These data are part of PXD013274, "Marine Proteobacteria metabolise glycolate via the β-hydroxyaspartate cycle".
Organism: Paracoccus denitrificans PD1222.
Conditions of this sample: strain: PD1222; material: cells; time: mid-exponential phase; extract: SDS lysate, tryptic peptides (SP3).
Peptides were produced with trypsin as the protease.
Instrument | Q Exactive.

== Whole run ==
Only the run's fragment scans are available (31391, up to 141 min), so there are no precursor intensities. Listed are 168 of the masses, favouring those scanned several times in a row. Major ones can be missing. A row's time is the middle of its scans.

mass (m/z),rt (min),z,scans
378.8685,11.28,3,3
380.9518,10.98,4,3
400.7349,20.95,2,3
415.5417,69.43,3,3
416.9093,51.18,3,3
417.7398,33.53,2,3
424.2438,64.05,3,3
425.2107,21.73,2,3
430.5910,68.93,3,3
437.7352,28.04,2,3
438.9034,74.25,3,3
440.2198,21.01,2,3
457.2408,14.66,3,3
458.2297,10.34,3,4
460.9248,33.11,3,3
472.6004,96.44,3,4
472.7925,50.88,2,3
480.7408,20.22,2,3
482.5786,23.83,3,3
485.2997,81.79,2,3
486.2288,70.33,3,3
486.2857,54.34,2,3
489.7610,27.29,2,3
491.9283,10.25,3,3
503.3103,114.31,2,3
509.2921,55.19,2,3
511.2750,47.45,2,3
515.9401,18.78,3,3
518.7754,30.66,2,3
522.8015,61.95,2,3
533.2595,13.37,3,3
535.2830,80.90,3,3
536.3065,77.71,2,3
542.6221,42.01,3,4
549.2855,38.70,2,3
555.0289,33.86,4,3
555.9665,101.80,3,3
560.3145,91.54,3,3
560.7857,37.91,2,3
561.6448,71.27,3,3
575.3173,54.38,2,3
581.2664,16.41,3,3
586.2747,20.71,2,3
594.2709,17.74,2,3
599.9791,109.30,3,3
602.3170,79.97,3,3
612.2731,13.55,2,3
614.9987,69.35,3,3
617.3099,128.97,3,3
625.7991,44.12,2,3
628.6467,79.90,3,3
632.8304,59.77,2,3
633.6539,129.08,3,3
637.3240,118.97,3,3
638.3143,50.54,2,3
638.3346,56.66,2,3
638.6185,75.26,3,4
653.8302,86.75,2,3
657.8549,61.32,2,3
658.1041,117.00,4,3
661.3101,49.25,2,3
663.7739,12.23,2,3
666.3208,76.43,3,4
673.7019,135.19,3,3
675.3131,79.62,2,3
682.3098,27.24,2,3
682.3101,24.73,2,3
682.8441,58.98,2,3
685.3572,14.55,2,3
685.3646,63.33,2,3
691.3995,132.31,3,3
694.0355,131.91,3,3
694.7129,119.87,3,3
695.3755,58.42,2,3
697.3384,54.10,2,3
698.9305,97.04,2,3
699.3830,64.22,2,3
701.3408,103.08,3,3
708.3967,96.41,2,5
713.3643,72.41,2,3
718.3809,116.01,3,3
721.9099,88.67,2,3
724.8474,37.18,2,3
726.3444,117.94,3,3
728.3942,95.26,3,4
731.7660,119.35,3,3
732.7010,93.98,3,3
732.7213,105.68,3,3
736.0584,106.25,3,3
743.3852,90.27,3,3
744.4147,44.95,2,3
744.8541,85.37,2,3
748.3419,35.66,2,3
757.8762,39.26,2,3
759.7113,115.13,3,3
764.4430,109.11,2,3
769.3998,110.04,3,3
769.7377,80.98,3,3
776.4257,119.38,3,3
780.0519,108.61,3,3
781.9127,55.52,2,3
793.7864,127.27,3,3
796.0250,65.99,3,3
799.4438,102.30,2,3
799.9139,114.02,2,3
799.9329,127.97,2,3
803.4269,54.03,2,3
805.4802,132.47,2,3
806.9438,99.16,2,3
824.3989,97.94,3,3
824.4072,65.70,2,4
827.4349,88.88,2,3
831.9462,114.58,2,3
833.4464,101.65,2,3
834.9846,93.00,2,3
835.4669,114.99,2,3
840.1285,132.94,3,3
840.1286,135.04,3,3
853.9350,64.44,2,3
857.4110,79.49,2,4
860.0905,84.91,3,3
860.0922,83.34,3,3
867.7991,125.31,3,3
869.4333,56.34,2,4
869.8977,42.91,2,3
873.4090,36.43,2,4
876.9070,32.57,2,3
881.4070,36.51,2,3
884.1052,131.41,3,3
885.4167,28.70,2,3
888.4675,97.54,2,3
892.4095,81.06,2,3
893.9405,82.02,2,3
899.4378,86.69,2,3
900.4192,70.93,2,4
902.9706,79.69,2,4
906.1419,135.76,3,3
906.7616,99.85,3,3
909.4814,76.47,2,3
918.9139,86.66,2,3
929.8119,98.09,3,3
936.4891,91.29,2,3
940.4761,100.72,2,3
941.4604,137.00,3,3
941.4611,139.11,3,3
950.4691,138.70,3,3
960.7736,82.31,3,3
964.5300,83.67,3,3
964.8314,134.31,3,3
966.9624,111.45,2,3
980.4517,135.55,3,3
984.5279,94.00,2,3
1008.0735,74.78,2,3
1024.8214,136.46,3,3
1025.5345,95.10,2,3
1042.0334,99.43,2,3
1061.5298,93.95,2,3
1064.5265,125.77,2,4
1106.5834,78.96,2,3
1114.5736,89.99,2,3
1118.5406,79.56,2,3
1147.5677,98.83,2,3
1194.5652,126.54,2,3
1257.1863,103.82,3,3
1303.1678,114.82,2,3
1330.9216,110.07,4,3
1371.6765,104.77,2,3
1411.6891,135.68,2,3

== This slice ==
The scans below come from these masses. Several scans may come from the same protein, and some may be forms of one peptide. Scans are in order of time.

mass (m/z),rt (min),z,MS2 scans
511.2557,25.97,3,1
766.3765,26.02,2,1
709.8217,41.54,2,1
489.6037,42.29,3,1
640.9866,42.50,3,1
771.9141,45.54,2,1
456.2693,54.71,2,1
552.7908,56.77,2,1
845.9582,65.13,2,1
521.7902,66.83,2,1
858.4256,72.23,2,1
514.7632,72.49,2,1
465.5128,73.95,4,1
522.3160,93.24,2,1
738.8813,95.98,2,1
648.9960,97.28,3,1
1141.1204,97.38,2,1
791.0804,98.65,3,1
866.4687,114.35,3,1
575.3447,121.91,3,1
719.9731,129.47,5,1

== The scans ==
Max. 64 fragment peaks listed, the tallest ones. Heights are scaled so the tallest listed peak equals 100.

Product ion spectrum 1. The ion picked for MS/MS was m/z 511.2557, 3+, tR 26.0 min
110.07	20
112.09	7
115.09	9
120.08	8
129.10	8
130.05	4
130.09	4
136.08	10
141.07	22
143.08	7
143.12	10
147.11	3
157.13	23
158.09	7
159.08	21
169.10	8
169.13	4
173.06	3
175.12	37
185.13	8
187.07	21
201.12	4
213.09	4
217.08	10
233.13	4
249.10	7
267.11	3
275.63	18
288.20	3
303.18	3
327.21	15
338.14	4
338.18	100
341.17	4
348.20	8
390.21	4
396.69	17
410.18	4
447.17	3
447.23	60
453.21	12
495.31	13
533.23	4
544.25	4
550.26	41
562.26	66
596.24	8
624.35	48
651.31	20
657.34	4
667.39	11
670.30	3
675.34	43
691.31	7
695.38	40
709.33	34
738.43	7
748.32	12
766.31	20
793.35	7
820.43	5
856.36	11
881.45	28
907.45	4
Suggested sequence: GLRPAEAADTPDYR, 0.99
From: MscS Mechanosensitive ion channel (Pden_3862, A1B8T4)
Annotated peaks:
imm R-NH3	112.09
internal AA-CO	115.09
imm Y	136.08
internal AA	143.08
a(2)	143.12
y(1)-NH3	158.09
internal AD-CO	159.08
internal PA	169.10
y(1)	175.12
internal AD	187.07
internal PD	213.09
internal DT	217.08
y(4)^2	275.63
b(3)	327.21
y(2)	338.18
b(7)^2	348.20
y(3)	453.21
b(5)	495.31
y(4)-NH3	533.23
y(4)	550.26
b(6)	624.35
y(5)	651.31
a(7)	667.39
b(7)	695.38
b(9)	881.45

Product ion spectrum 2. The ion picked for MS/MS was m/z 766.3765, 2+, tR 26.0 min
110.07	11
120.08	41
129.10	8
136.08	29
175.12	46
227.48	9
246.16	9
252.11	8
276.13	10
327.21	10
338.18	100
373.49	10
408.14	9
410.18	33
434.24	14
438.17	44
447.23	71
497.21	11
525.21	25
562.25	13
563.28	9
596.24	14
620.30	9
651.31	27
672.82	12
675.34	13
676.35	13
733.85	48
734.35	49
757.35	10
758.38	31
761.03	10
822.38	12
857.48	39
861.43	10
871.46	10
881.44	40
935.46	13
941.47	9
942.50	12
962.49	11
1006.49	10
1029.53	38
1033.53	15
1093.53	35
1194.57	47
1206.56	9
The same neutral mass as scan 1, in a different charge state and at about the same time. The peaks in common include that scan's b(3), b(9), y(1), y(2) and y(5).
Suggested sequence: GLRPAEAADTPDYR, 0.90
From: MscS Mechanosensitive ion channel (Pden_3862, A1B8T4)
Annotated peaks:
imm Y	136.08
y(1)	175.12
b(3)	327.21
y(2)	338.18
y(5)	651.31
y(12)-NH3^2	672.82
b(9)	881.44
b(12)	1194.57

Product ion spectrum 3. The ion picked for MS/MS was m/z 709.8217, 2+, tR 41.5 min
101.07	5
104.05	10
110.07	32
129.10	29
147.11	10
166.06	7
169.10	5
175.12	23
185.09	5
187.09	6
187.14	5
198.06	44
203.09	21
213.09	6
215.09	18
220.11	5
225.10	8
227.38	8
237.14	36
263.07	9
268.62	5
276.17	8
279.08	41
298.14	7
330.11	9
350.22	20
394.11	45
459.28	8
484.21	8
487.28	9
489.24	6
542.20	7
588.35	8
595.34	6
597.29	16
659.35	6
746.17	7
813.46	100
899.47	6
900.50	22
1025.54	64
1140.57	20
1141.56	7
Suggested sequence: M[Oxidation]MDPDPQAQITR, 0.60; alternatively MM[Oxidation]DPDPQAQITR, 0.35
From: SAM-dependent methyltransferase (Pden_1954, A1B3F2)
Annotated peaks (top candidate):
imm Q	101.07
imm M	104.05
y(1)	175.12
internal DP-CO	185.09
internal DP	213.09
b(2)-CH4SO	215.09
y(2)	276.17
b(2)	279.08
b(3)-CH4SO	330.11
b(3)	394.11
y(5)	588.35
y(7)	813.46
y(9)	1025.54
y(10)	1140.57

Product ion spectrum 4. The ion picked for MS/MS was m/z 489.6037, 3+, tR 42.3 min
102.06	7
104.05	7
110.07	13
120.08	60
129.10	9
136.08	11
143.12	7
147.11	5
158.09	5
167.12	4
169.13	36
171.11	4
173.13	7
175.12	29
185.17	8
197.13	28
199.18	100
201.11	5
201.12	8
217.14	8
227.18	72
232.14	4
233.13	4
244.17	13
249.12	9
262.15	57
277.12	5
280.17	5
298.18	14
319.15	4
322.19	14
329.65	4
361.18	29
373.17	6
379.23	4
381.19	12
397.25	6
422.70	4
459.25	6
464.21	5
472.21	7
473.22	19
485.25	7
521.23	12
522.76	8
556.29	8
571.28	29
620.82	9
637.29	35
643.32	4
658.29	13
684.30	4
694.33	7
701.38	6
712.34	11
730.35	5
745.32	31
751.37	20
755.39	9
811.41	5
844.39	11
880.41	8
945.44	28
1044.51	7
Suggested sequence: IIVPVTVSHGSDSR, 0.99
From: MscS Mechanosensitive ion channel (Pden_3862, A1B8T4)
Annotated peaks:
imm H	110.07
y(1)-NH3	158.09
internal VP-CO	169.13
internal VT-CO	173.13
y(1)	175.12
internal VP	197.13
a(2)	199.18
internal VT	201.12
b(2)	227.18
y(2)	262.15
internal PVT-H2O	280.17
internal PVT	298.18
y(6)^2	329.65
y(7)^2	373.17
y(11)^3	381.19
internal VPVT	397.25
y(8)^2	422.70
y(4)	464.21
y(9)^2	473.22
y(5)	521.23
y(10)^2	522.76
y(11)^2	571.28
y(12)^2	620.82
y(6)	658.29
y(7)	745.32
y(8)	844.39
y(9)	945.44
y(10)	1044.51

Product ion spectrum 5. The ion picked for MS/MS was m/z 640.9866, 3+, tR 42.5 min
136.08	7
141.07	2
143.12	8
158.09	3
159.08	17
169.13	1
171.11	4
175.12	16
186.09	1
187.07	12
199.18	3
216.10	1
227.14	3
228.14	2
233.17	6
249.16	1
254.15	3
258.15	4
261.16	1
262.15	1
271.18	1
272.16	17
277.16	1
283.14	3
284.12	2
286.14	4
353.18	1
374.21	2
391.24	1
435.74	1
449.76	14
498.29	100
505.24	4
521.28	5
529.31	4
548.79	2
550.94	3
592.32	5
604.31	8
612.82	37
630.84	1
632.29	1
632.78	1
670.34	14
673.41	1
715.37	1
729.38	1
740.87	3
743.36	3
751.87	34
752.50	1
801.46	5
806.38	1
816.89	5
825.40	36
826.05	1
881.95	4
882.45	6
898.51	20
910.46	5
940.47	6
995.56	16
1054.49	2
Suggested sequence: TGLFYDQRPNHAFAQR, 0.99
From: SAM-dependent methyltransferase (Pden_1954, A1B3F2)
Annotated peaks:
imm Y	136.08
b(2)-H2O	141.07
internal GL-CO	143.12
y(1)-NH3	158.09
b(2)	159.08
internal GL	171.11
y(1)	175.12
internal LF-CO	233.17
b(3)-H2O	254.15
internal LF	261.16
b(3)	272.16
y(3)	374.21
y(4)	521.28
y(9)^2	548.79
y(5)	592.32
y(10)-NH3^2	604.31
y(10)^2	612.82
y(11)^2	670.34
y(6)	729.38
y(12)-NH3^2	743.36
y(12)^2	751.87
y(13)-NH3^2	816.89
y(13)^2	825.40
y(14)^2	881.95
y(14)^2 isotope	882.45
y(15)^2	910.46
y(8)	940.47
Further peaks fit a co-eluting peptide: GEVPPGASLQVAR, 2+, precursor 640.85. Ions: b(2) 187.07, b(3) 286.14, y(8) 801.46, y(9) 898.51, y(10) 995.56

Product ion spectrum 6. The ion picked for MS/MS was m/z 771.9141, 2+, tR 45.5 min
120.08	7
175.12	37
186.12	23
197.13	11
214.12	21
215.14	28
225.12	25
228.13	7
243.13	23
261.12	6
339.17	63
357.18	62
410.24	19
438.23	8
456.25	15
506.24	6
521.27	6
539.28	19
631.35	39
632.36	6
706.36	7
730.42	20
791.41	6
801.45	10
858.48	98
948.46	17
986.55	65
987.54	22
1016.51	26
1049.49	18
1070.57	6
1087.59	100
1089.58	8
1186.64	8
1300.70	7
Suggested sequence: ELNVTQGAVSQQIR, 0.99
From: Transcriptional regulator, LysR family (Pden_4750, A1BBB7)
Annotated peaks:
y(1)	175.12
internal NV-CO	186.12
internal NV	214.12
a(2)	215.14
b(2)-H2O	225.12
internal LN	228.13
b(2)	243.13
b(3)-H2O	339.17
b(3)	357.18
b(4)-H2O	438.23
b(4)	456.25
b(5)-H2O	539.28
y(5)	631.35
y(6)	730.42
y(7)	801.45
y(8)	858.48
y(9)	986.55
y(10)-NH3	1070.57
y(10)	1087.59
y(12)	1300.70

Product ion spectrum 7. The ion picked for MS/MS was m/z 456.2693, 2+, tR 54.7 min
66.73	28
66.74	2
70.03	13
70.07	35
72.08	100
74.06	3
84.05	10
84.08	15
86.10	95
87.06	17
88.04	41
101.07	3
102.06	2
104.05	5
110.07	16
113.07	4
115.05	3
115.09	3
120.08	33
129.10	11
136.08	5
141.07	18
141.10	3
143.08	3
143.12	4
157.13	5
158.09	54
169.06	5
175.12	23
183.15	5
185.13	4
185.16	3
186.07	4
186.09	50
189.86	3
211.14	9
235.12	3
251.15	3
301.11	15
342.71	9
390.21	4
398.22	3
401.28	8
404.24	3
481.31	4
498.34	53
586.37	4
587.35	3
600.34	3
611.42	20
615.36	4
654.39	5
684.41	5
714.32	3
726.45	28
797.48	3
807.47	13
Suggested sequence: NADLPIIR, 0.99
From: SAM-dependent methyltransferase (Pden_1954, A1B3F2)
Annotated peaks:
imm P	70.07
imm L/I	86.10
a(1)	87.06
imm D	88.04
a(2)	158.09
b(2)-NH3	169.06
y(1)	175.12
internal LP-CO	183.15
b(2)	186.09
internal LP	211.14
b(3)	301.11
y(3)	401.28
y(4)-NH3	481.31
y(4)	498.34
y(5)	611.42
y(6)	726.45
y(7)	797.48

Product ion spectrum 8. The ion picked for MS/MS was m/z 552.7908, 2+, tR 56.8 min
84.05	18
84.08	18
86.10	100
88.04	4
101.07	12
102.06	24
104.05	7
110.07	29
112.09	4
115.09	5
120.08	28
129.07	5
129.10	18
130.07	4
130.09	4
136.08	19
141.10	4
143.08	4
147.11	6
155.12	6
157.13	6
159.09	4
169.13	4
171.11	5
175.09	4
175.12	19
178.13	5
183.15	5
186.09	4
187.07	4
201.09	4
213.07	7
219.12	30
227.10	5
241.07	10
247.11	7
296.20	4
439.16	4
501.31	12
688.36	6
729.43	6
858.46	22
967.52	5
Suggested sequence: M[Oxidation]VEDIAAALR, 0.90
From: SAM-dependent methyltransferase (Pden_1954, A1B3F2)
Annotated peaks:
imm E-H2O	84.05
imm L/I	86.10
imm D	88.04
imm E	102.06
imm M	104.05
imm R-NH3	112.09
internal AA-CO	115.09
internal AA	143.08
y(1)	175.12
a(2)	219.12
b(2)	247.11
y(5)	501.31
y(7)	729.43

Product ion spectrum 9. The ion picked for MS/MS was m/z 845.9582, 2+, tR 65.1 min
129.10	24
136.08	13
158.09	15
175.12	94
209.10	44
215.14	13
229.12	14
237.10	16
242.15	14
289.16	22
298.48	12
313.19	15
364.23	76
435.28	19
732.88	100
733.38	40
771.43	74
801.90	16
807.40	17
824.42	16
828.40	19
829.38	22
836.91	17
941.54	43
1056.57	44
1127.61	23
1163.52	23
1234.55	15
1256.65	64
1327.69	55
Suggested sequence: LIHAEADGLPGTIIDR, 0.99
From: SAM-dependent methyltransferase (Pden_1954, A1B3F2)
Annotated peaks:
y(1)-NH3	158.09
y(1)	175.12
internal HA	209.10
internal TI	215.14
internal ID	229.12
b(3)	364.23
b(4)	435.28
y(14)^2	732.88
y(7)	771.43
b(8)	807.40
y(9)	941.54
y(10)	1056.57
y(11)	1127.61
y(12)	1256.65
y(13)	1327.69

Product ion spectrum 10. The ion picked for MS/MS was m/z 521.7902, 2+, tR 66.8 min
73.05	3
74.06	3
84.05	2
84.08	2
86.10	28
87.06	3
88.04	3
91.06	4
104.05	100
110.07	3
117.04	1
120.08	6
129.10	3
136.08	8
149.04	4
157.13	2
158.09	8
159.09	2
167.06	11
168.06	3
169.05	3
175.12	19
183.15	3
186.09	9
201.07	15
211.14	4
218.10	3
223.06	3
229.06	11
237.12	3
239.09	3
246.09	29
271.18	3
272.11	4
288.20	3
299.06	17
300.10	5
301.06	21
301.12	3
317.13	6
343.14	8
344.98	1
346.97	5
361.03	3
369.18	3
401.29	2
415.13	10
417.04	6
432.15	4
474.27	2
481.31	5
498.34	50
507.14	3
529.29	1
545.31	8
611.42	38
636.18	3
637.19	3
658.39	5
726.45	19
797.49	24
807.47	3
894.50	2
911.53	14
Against scan 7, this peptide measures about 131.04 Da heavier. Shared peaks include scan 7's y(1), y(3), y(4), y(5), y(6) and y(7). Moved by the same mass: that scan's b(2) to 317.13 (b(3) here), b(3) to 432.15 (b(4) here).
Suggested sequence: MNADLPIIR, 0.99
From: SAM-dependent methyltransferase (Pden_1954, A1B3F2)
Annotated peaks:
imm L/I	86.10
imm N	87.06
imm D	88.04
imm M	104.05
y(1)-NH3	158.09
y(1)	175.12
internal LP-CO	183.15
internal NA	186.09
internal LP	211.14
a(2)	218.10
b(2)-NH3	229.06
b(2)	246.09
y(2)-NH3	271.18
y(2)	288.20
b(3)-NH3	300.10
internal NAD	301.12
b(3)	317.13
y(3)	401.29
b(4)-NH3	415.13
b(4)	432.15
y(4)-NH3	481.31
y(4)	498.34
y(5)	611.42
y(6)	726.45
y(7)	797.49
y(8)-NH3	894.50
y(8)	911.53

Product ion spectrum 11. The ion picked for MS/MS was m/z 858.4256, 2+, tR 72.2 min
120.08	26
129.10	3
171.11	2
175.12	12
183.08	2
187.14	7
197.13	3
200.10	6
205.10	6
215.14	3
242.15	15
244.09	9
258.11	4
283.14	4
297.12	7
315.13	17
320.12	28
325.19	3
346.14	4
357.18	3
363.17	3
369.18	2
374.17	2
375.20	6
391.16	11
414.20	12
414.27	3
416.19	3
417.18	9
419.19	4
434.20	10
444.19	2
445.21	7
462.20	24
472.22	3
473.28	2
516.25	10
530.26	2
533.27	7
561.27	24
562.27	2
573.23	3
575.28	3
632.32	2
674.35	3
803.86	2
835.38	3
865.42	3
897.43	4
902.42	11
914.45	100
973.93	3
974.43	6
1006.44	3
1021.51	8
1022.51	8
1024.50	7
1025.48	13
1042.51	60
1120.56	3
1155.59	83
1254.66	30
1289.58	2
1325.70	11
Suggested sequence: FGDAAVIQPNAAWAER, 0.99
From: SAM-dependent methyltransferase (Pden_1954, A1B3F2)
Annotated peaks:
imm F	120.08
internal AV	171.11
y(1)	175.12
b(2)	205.10
internal IQ	242.15
internal GDA	244.09
internal DAA	258.11
internal PNA	283.14
internal GDAA	315.13
b(3)	320.12
internal DAAV	357.18
a(4)	363.17
y(3)	375.20
b(4)	391.16
a(5)	434.20
b(5)-H2O	444.19
b(5)	462.20
a(6)	533.27
b(6)	561.27
y(5)	632.32
b(7)	674.35
y(8)-NH3	897.43
y(8)	914.45
y(9)-H2O	1024.50
y(9)-NH3	1025.48
y(9)	1042.51
b(12)	1155.59
y(11)	1254.66
y(12)	1325.70

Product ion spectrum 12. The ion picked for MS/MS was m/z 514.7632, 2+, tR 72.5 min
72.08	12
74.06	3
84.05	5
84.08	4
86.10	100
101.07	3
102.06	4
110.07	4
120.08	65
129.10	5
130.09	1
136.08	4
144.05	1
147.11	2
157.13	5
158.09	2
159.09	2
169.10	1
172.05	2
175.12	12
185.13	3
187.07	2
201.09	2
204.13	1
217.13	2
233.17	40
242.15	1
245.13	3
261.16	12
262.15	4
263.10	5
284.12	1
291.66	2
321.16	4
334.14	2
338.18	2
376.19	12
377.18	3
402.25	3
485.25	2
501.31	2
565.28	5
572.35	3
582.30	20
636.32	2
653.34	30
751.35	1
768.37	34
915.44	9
Suggested sequence: LFDAPFYR, 0.99
From: SAM-dependent methyltransferase (Pden_1954, A1B3F2)
Annotated peaks:
imm L/I	86.10
imm F	120.08
imm Y	136.08
y(1)-NH3	158.09
internal AP	169.10
y(1)	175.12
internal DA	187.07
internal PF-CO	217.13
a(2)	233.17
internal PF	245.13
b(2)	261.16
internal FD	263.10
internal DAP	284.12
y(4)^2	291.66
y(2)-NH3	321.16
internal FDA	334.14
y(2)	338.18
b(3)	376.19
y(3)	485.25
y(4)-NH3	565.28
y(4)	582.30
y(5)	653.34
y(6)-NH3	751.35
y(6)	768.37
y(7)	915.44

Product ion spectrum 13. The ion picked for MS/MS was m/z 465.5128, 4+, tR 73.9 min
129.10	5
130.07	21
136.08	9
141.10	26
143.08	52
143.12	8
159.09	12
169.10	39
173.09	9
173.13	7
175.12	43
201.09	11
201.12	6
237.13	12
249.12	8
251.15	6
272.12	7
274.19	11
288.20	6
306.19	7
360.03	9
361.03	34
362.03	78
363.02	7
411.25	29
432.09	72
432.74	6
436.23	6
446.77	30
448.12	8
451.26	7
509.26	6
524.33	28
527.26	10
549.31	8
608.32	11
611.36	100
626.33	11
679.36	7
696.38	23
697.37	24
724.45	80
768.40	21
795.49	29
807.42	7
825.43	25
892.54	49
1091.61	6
Suggested sequence: AAEFLHVAQPALSLHVR, 0.99
From: Transcriptional regulator, LysR family (Pden_4118, A1B9I8)
Annotated peaks:
internal PA-CO	141.10
b(2)	143.08
internal PA	169.10
internal AE-CO	173.09
internal LS-CO	173.13
y(1)	175.12
internal AE	201.09
internal LS	201.12
internal HV	237.13
internal LH	251.15
b(3)	272.12
y(2)	274.19
y(5)^2	306.19
y(3)	411.25
internal HVAQ	436.23
y(8)^2	446.77
internal LSLH	451.26
y(4)	524.33
internal EFLH	527.26
y(5)	611.36
y(6)	724.45
b(7)	768.40
y(7)	795.49
y(8)	892.54

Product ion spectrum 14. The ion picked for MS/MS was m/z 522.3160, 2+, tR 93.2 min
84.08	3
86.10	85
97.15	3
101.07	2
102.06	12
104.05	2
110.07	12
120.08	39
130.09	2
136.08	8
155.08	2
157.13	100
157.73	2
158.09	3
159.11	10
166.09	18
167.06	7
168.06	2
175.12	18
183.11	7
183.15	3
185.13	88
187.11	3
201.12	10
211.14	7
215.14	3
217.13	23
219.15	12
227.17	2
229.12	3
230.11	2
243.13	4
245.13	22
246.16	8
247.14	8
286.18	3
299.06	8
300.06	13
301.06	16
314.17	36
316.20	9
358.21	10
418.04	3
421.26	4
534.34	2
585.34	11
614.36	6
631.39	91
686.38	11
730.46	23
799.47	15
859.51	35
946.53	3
Suggested sequence: ALEVPLFVR, 0.99
From: Transcriptional regulator, LysR family (Pden_4750, A1BBB7)
Annotated peaks:
imm L/I	86.10
imm E	102.06
imm F	120.08
a(2)	157.13
y(1)-NH3	158.09
y(1)	175.12
internal PL-CO	183.15
b(2)	185.13
internal EV-CO	201.12
internal PL	211.14
internal LE-CO	215.14
internal FV-CO	219.15
internal EV	229.12
internal LE	243.13
internal FV	247.14
a(3)	286.18
b(3)	314.17
y(5)^2	316.20
internal PLF	358.21
y(3)	421.26
y(4)	534.34
y(5)-NH3	614.36
y(5)	631.39
y(6)	730.46
y(7)	859.51

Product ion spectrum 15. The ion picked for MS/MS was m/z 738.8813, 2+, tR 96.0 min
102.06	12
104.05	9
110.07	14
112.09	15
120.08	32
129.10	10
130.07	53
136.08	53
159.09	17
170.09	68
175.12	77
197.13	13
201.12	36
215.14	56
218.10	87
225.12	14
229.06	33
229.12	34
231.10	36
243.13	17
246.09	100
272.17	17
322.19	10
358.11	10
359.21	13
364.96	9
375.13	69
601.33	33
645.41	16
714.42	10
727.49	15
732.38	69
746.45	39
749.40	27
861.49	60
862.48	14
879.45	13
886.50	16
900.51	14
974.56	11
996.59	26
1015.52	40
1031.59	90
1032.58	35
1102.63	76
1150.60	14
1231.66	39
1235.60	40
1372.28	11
Suggested sequence: NMEAGLDTPLLFR, 0.99
From: Transcriptional regulator, LysR family (Pden_4118, A1B9I8)
Annotated peaks:
imm E	102.06
imm M	104.05
imm R-NH3	112.09
imm F	120.08
y(1)	175.12
internal LD-CO	201.12
a(2)	218.10
b(2)-NH3	229.06
internal LD	229.12
b(2)	246.09
y(2)	322.19
b(3)-NH3	358.11
b(3)	375.13
y(5)	645.41
y(6)	746.45
y(7)	861.49
y(8)	974.56
y(9)	1031.59
y(10)	1102.63
y(11)	1231.66

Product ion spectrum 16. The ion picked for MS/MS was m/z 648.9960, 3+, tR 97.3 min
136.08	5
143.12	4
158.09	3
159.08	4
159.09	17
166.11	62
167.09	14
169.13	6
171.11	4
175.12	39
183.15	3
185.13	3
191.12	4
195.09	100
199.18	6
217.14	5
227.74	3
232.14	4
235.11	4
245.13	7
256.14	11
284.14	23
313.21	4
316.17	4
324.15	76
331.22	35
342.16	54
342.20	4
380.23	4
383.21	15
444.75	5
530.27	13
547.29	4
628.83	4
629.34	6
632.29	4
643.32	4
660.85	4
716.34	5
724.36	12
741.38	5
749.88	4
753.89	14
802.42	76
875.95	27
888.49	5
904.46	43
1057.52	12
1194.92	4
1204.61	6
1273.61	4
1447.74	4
Suggested sequence: HGFPWVFADELVTDRR, 0.99
From: SAM-dependent methyltransferase (Pden_1954, A1B3F2)
Annotated peaks:
y(1)-NH3	158.09
imm W	159.09
y(2)^2	166.11
a(2)	167.09
y(1)	175.12
b(2)	195.09
internal FP-CO	217.14
internal FP	245.13
internal PW-CO	256.14
internal PW	284.14
y(2)-H2O	313.21
b(3)-H2O	324.15
y(2)	331.22
b(3)	342.16
y(6)^2	380.23
internal PWV	383.21
y(7)^2	444.75
y(4)-NH3	530.27
y(4)	547.29
y(5)-NH3	629.34
p-NH3^3	643.32
y(11)^2	660.85
b(6)	724.36
b(13)-H2O^2	741.38
y(12)^2	753.89
y(13)^2	802.42
y(14)^2	875.95
y(7)	888.49
y(15)^2	904.46
y(9)-NH3	1057.52
y(10)-NH3	1204.61

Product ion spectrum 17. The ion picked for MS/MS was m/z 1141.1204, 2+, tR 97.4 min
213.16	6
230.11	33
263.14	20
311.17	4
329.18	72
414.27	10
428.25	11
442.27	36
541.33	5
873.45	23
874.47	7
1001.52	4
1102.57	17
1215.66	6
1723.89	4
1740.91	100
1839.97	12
Suggested sequence: TQVIVPNSNLITQPVTNWTR, 0.90
From: MscS Mechanosensitive ion channel (Pden_3862, A1B8T4)
Annotated peaks:
internal VI	213.16
b(2)	230.11
b(3)-H2O	311.17
b(3)	329.18
a(4)	414.27
internal SNLI	428.25
b(4)	442.27
b(5)	541.33
y(7)	873.45
y(8)	1001.52
y(9)	1102.57
y(10)	1215.66
y(15)-NH3	1723.89
y(15)	1740.91
y(16)	1839.97

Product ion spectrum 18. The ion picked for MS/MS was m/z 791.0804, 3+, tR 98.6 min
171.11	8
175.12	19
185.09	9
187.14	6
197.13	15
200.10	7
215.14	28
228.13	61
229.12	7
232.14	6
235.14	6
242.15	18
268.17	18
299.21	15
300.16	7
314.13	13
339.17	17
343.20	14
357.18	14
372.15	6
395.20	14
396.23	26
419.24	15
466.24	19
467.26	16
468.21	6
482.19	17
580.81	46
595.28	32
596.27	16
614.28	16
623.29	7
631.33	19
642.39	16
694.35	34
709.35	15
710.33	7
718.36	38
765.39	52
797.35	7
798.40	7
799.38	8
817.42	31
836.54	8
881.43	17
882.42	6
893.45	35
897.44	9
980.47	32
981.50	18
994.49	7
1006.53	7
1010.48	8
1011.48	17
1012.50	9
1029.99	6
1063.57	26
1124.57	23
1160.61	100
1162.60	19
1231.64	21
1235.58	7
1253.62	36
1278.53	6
Suggested sequence: ELNEQLATLQAPGLQAVEAYGR, 0.99
From: MscS Mechanosensitive ion channel (Pden_3862, A1B8T4)
Annotated peaks:
internal GL	171.11
y(1)	175.12
internal QA	200.10
a(2)	215.14
internal LN	228.13
internal VE	229.12
y(2)	232.14
internal QL	242.15
internal PGL	268.17
internal AVE	300.16
b(3)-H2O	339.17
internal TLQ	343.20
b(3)	357.18
internal NEQ	372.15
y(3)	395.20
internal PGLQ	396.23
y(4)	466.24
internal PGLQA	467.26
b(4)-H2O	468.21
y(11)^2	580.81
y(5)	595.28
b(5)-H2O	596.27
b(5)	614.28
y(6)	694.35
b(6)-H2O	709.35
b(6)-NH3	710.33
y(7)	765.39
b(7)	798.40
b(8)-H2O	881.43
b(8)-NH3	882.42
y(8)	893.45
y(9)	1006.53
y(10)	1063.57
y(11)	1160.61
y(12)	1231.64

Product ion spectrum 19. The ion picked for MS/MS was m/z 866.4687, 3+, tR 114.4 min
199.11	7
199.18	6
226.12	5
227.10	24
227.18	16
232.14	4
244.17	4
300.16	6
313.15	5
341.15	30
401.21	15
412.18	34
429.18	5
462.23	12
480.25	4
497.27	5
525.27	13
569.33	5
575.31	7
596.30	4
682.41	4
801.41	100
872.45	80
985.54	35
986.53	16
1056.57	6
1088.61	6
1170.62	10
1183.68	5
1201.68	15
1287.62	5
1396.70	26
Suggested sequence: LLVGEGLGYSVLPENAIAPEITEGR, 0.99
From: Transcriptional regulator, LysR family (Pden_4118, A1B9I8)
Annotated peaks:
internal PE-CO	199.11
a(2)	199.18
internal PE	227.10
b(2)	227.18
y(2)	232.14
internal PEN	341.15
y(7)^2	401.21
internal PENA	412.18
y(4)	462.23
internal PENAI	525.27
b(6)	569.33
y(5)	575.31
internal PENAIA	596.30
b(7)	682.41
y(7)	801.41
y(8)	872.45
y(9)	985.54
y(10)	1056.57
b(11)	1088.61
y(11)	1170.62
b(12)-H2O	1183.68
b(12)	1201.68
y(13)	1396.70

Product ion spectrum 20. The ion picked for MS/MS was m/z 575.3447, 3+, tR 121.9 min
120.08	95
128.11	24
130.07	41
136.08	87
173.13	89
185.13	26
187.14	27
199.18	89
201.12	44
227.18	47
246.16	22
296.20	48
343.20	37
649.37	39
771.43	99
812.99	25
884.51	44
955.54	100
Suggested sequence: VTLLASALALHQLFAR, 0.90
From: MscS Mechanosensitive ion channel (Pden_3862, A1B8T4)
Annotated peaks:
imm F	120.08
a(2)	173.13
internal LA	185.13
internal LL-CO	199.18
b(2)	201.12
internal LL	227.18
y(2)	246.16
b(3)-H2O	296.20
internal LASA	343.20
y(12)^2	649.37
y(6)	771.43
y(7)	884.51
y(8)	955.54

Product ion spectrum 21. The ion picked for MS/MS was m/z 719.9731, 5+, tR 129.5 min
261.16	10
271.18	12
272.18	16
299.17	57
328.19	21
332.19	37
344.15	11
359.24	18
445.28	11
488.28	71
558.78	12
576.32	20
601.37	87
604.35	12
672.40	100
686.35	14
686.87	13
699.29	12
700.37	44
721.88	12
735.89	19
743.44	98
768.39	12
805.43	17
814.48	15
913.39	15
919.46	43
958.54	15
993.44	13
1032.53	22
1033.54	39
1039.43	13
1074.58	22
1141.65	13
Suggested sequence: VLDVFSHVGGFGLAALAAGATHATC[Carbamidomethyl]VDGSAAALELAR, 0.90
From: SAM-dependent methyltransferase (Pden_1954, A1B3F2)
Annotated peaks:
b(3)	328.19
y(3)	359.24
y(4)	488.28
y(5)	601.37
y(6)	672.40
b(14)^2	700.37
b(15)^2	735.89
y(7)	743.44
y(8)	814.48
y(10)	958.54
Further peaks fit a co-eluting peptide: YGLFTNAEGGILDDLMIANK, 3+, precursor 719.03. Ions: y(2) 261.16, y(3) 332.19, y(4) 445.28, y(5) 576.32, y(8) 919.46

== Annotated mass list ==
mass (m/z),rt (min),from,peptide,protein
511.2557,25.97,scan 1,GLRPAEAADTPDYR,MscS Mechanosensitive ion channel (A1B8T4)
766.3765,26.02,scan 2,GLRPAEAADTPDYR,MscS Mechanosensitive ion channel (A1B8T4)
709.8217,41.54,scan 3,M[Oxidation]MDPDPQAQITR (site uncertain),SAM-dependent methyltransferase (A1B3F2)
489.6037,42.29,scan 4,IIVPVTVSHGSDSR,MscS Mechanosensitive ion channel (A1B8T4)
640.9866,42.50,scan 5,TGLFYDQRPNHAFAQR,SAM-dependent methyltransferase (A1B3F2)
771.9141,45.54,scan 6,ELNVTQGAVSQQIR,"Transcriptional regulator, LysR family (A1BBB7)"
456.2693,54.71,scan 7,NADLPIIR,SAM-dependent methyltransferase (A1B3F2)
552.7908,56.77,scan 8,M[Oxidation]VEDIAAALR,SAM-dependent methyltransferase (A1B3F2)
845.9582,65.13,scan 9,LIHAEADGLPGTIIDR,SAM-dependent methyltransferase (A1B3F2)
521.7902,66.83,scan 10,MNADLPIIR,SAM-dependent methyltransferase (A1B3F2)
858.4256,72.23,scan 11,FGDAAVIQPNAAWAER,SAM-dependent methyltransferase (A1B3F2)
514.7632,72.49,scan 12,LFDAPFYR,SAM-dependent methyltransferase (A1B3F2)
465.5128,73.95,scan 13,AAEFLHVAQPALSLHVR,"Transcriptional regulator, LysR family (A1B9I8)"
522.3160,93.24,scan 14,ALEVPLFVR,"Transcriptional regulator, LysR family (A1BBB7)"
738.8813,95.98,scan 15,NMEAGLDTPLLFR,"Transcriptional regulator, LysR family (A1B9I8)"
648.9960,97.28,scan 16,HGFPWVFADELVTDRR,SAM-dependent methyltransferase (A1B3F2)
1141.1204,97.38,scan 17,TQVIVPNSNLITQPVTNWTR,MscS Mechanosensitive ion channel (A1B8T4)
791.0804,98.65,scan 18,ELNEQLATLQAPGLQAVEAYGR,MscS Mechanosensitive ion channel (A1B8T4)
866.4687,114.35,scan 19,LLVGEGLGYSVLPENAIAPEITEGR,"Transcriptional regulator, LysR family (A1B9I8)"
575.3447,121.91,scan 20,VTLLASALALHQLFAR,MscS Mechanosensitive ion channel (A1B8T4)
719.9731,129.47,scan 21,VLDVFSHVGGFGLAALAAGATHATC[Carbamidomethyl]VDGSAAALELAR,SAM-dependent methyltransferase (A1B3F2)

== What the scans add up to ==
- Scans 1, 2, 4, 17, 18 and 20: 5 peptides of MscS Mechanosensitive ion channel (Pden_3862, A1B8T4). These scans cover residues 115-136, 327-342, 392-405, 659-678 and 685-698 of its 830 residues.
- Scans 3, 5, 7, 8, 9, 10, 11, 12, 16 and 21: 10 peptides of SAM-dependent methyltransferase (Pden_1954, A1B3F2). These scans cover residues 1-9, 21-36, 71-82, 99-148, 204-219 and 226-262 of its 398 residues.
- Scans 6 and 14: 2 peptides of Transcriptional regulator, LysR family (Pden_4750, A1BBB7). These scans cover residues 44-57 and 62-70 of its 326 residues.
- Scans 13, 15 and 19: 3 peptides of Transcriptional regulator, LysR family (Pden_4118, A1B9I8). These scans cover residues 22-51 and 235-259 of its 324 residues.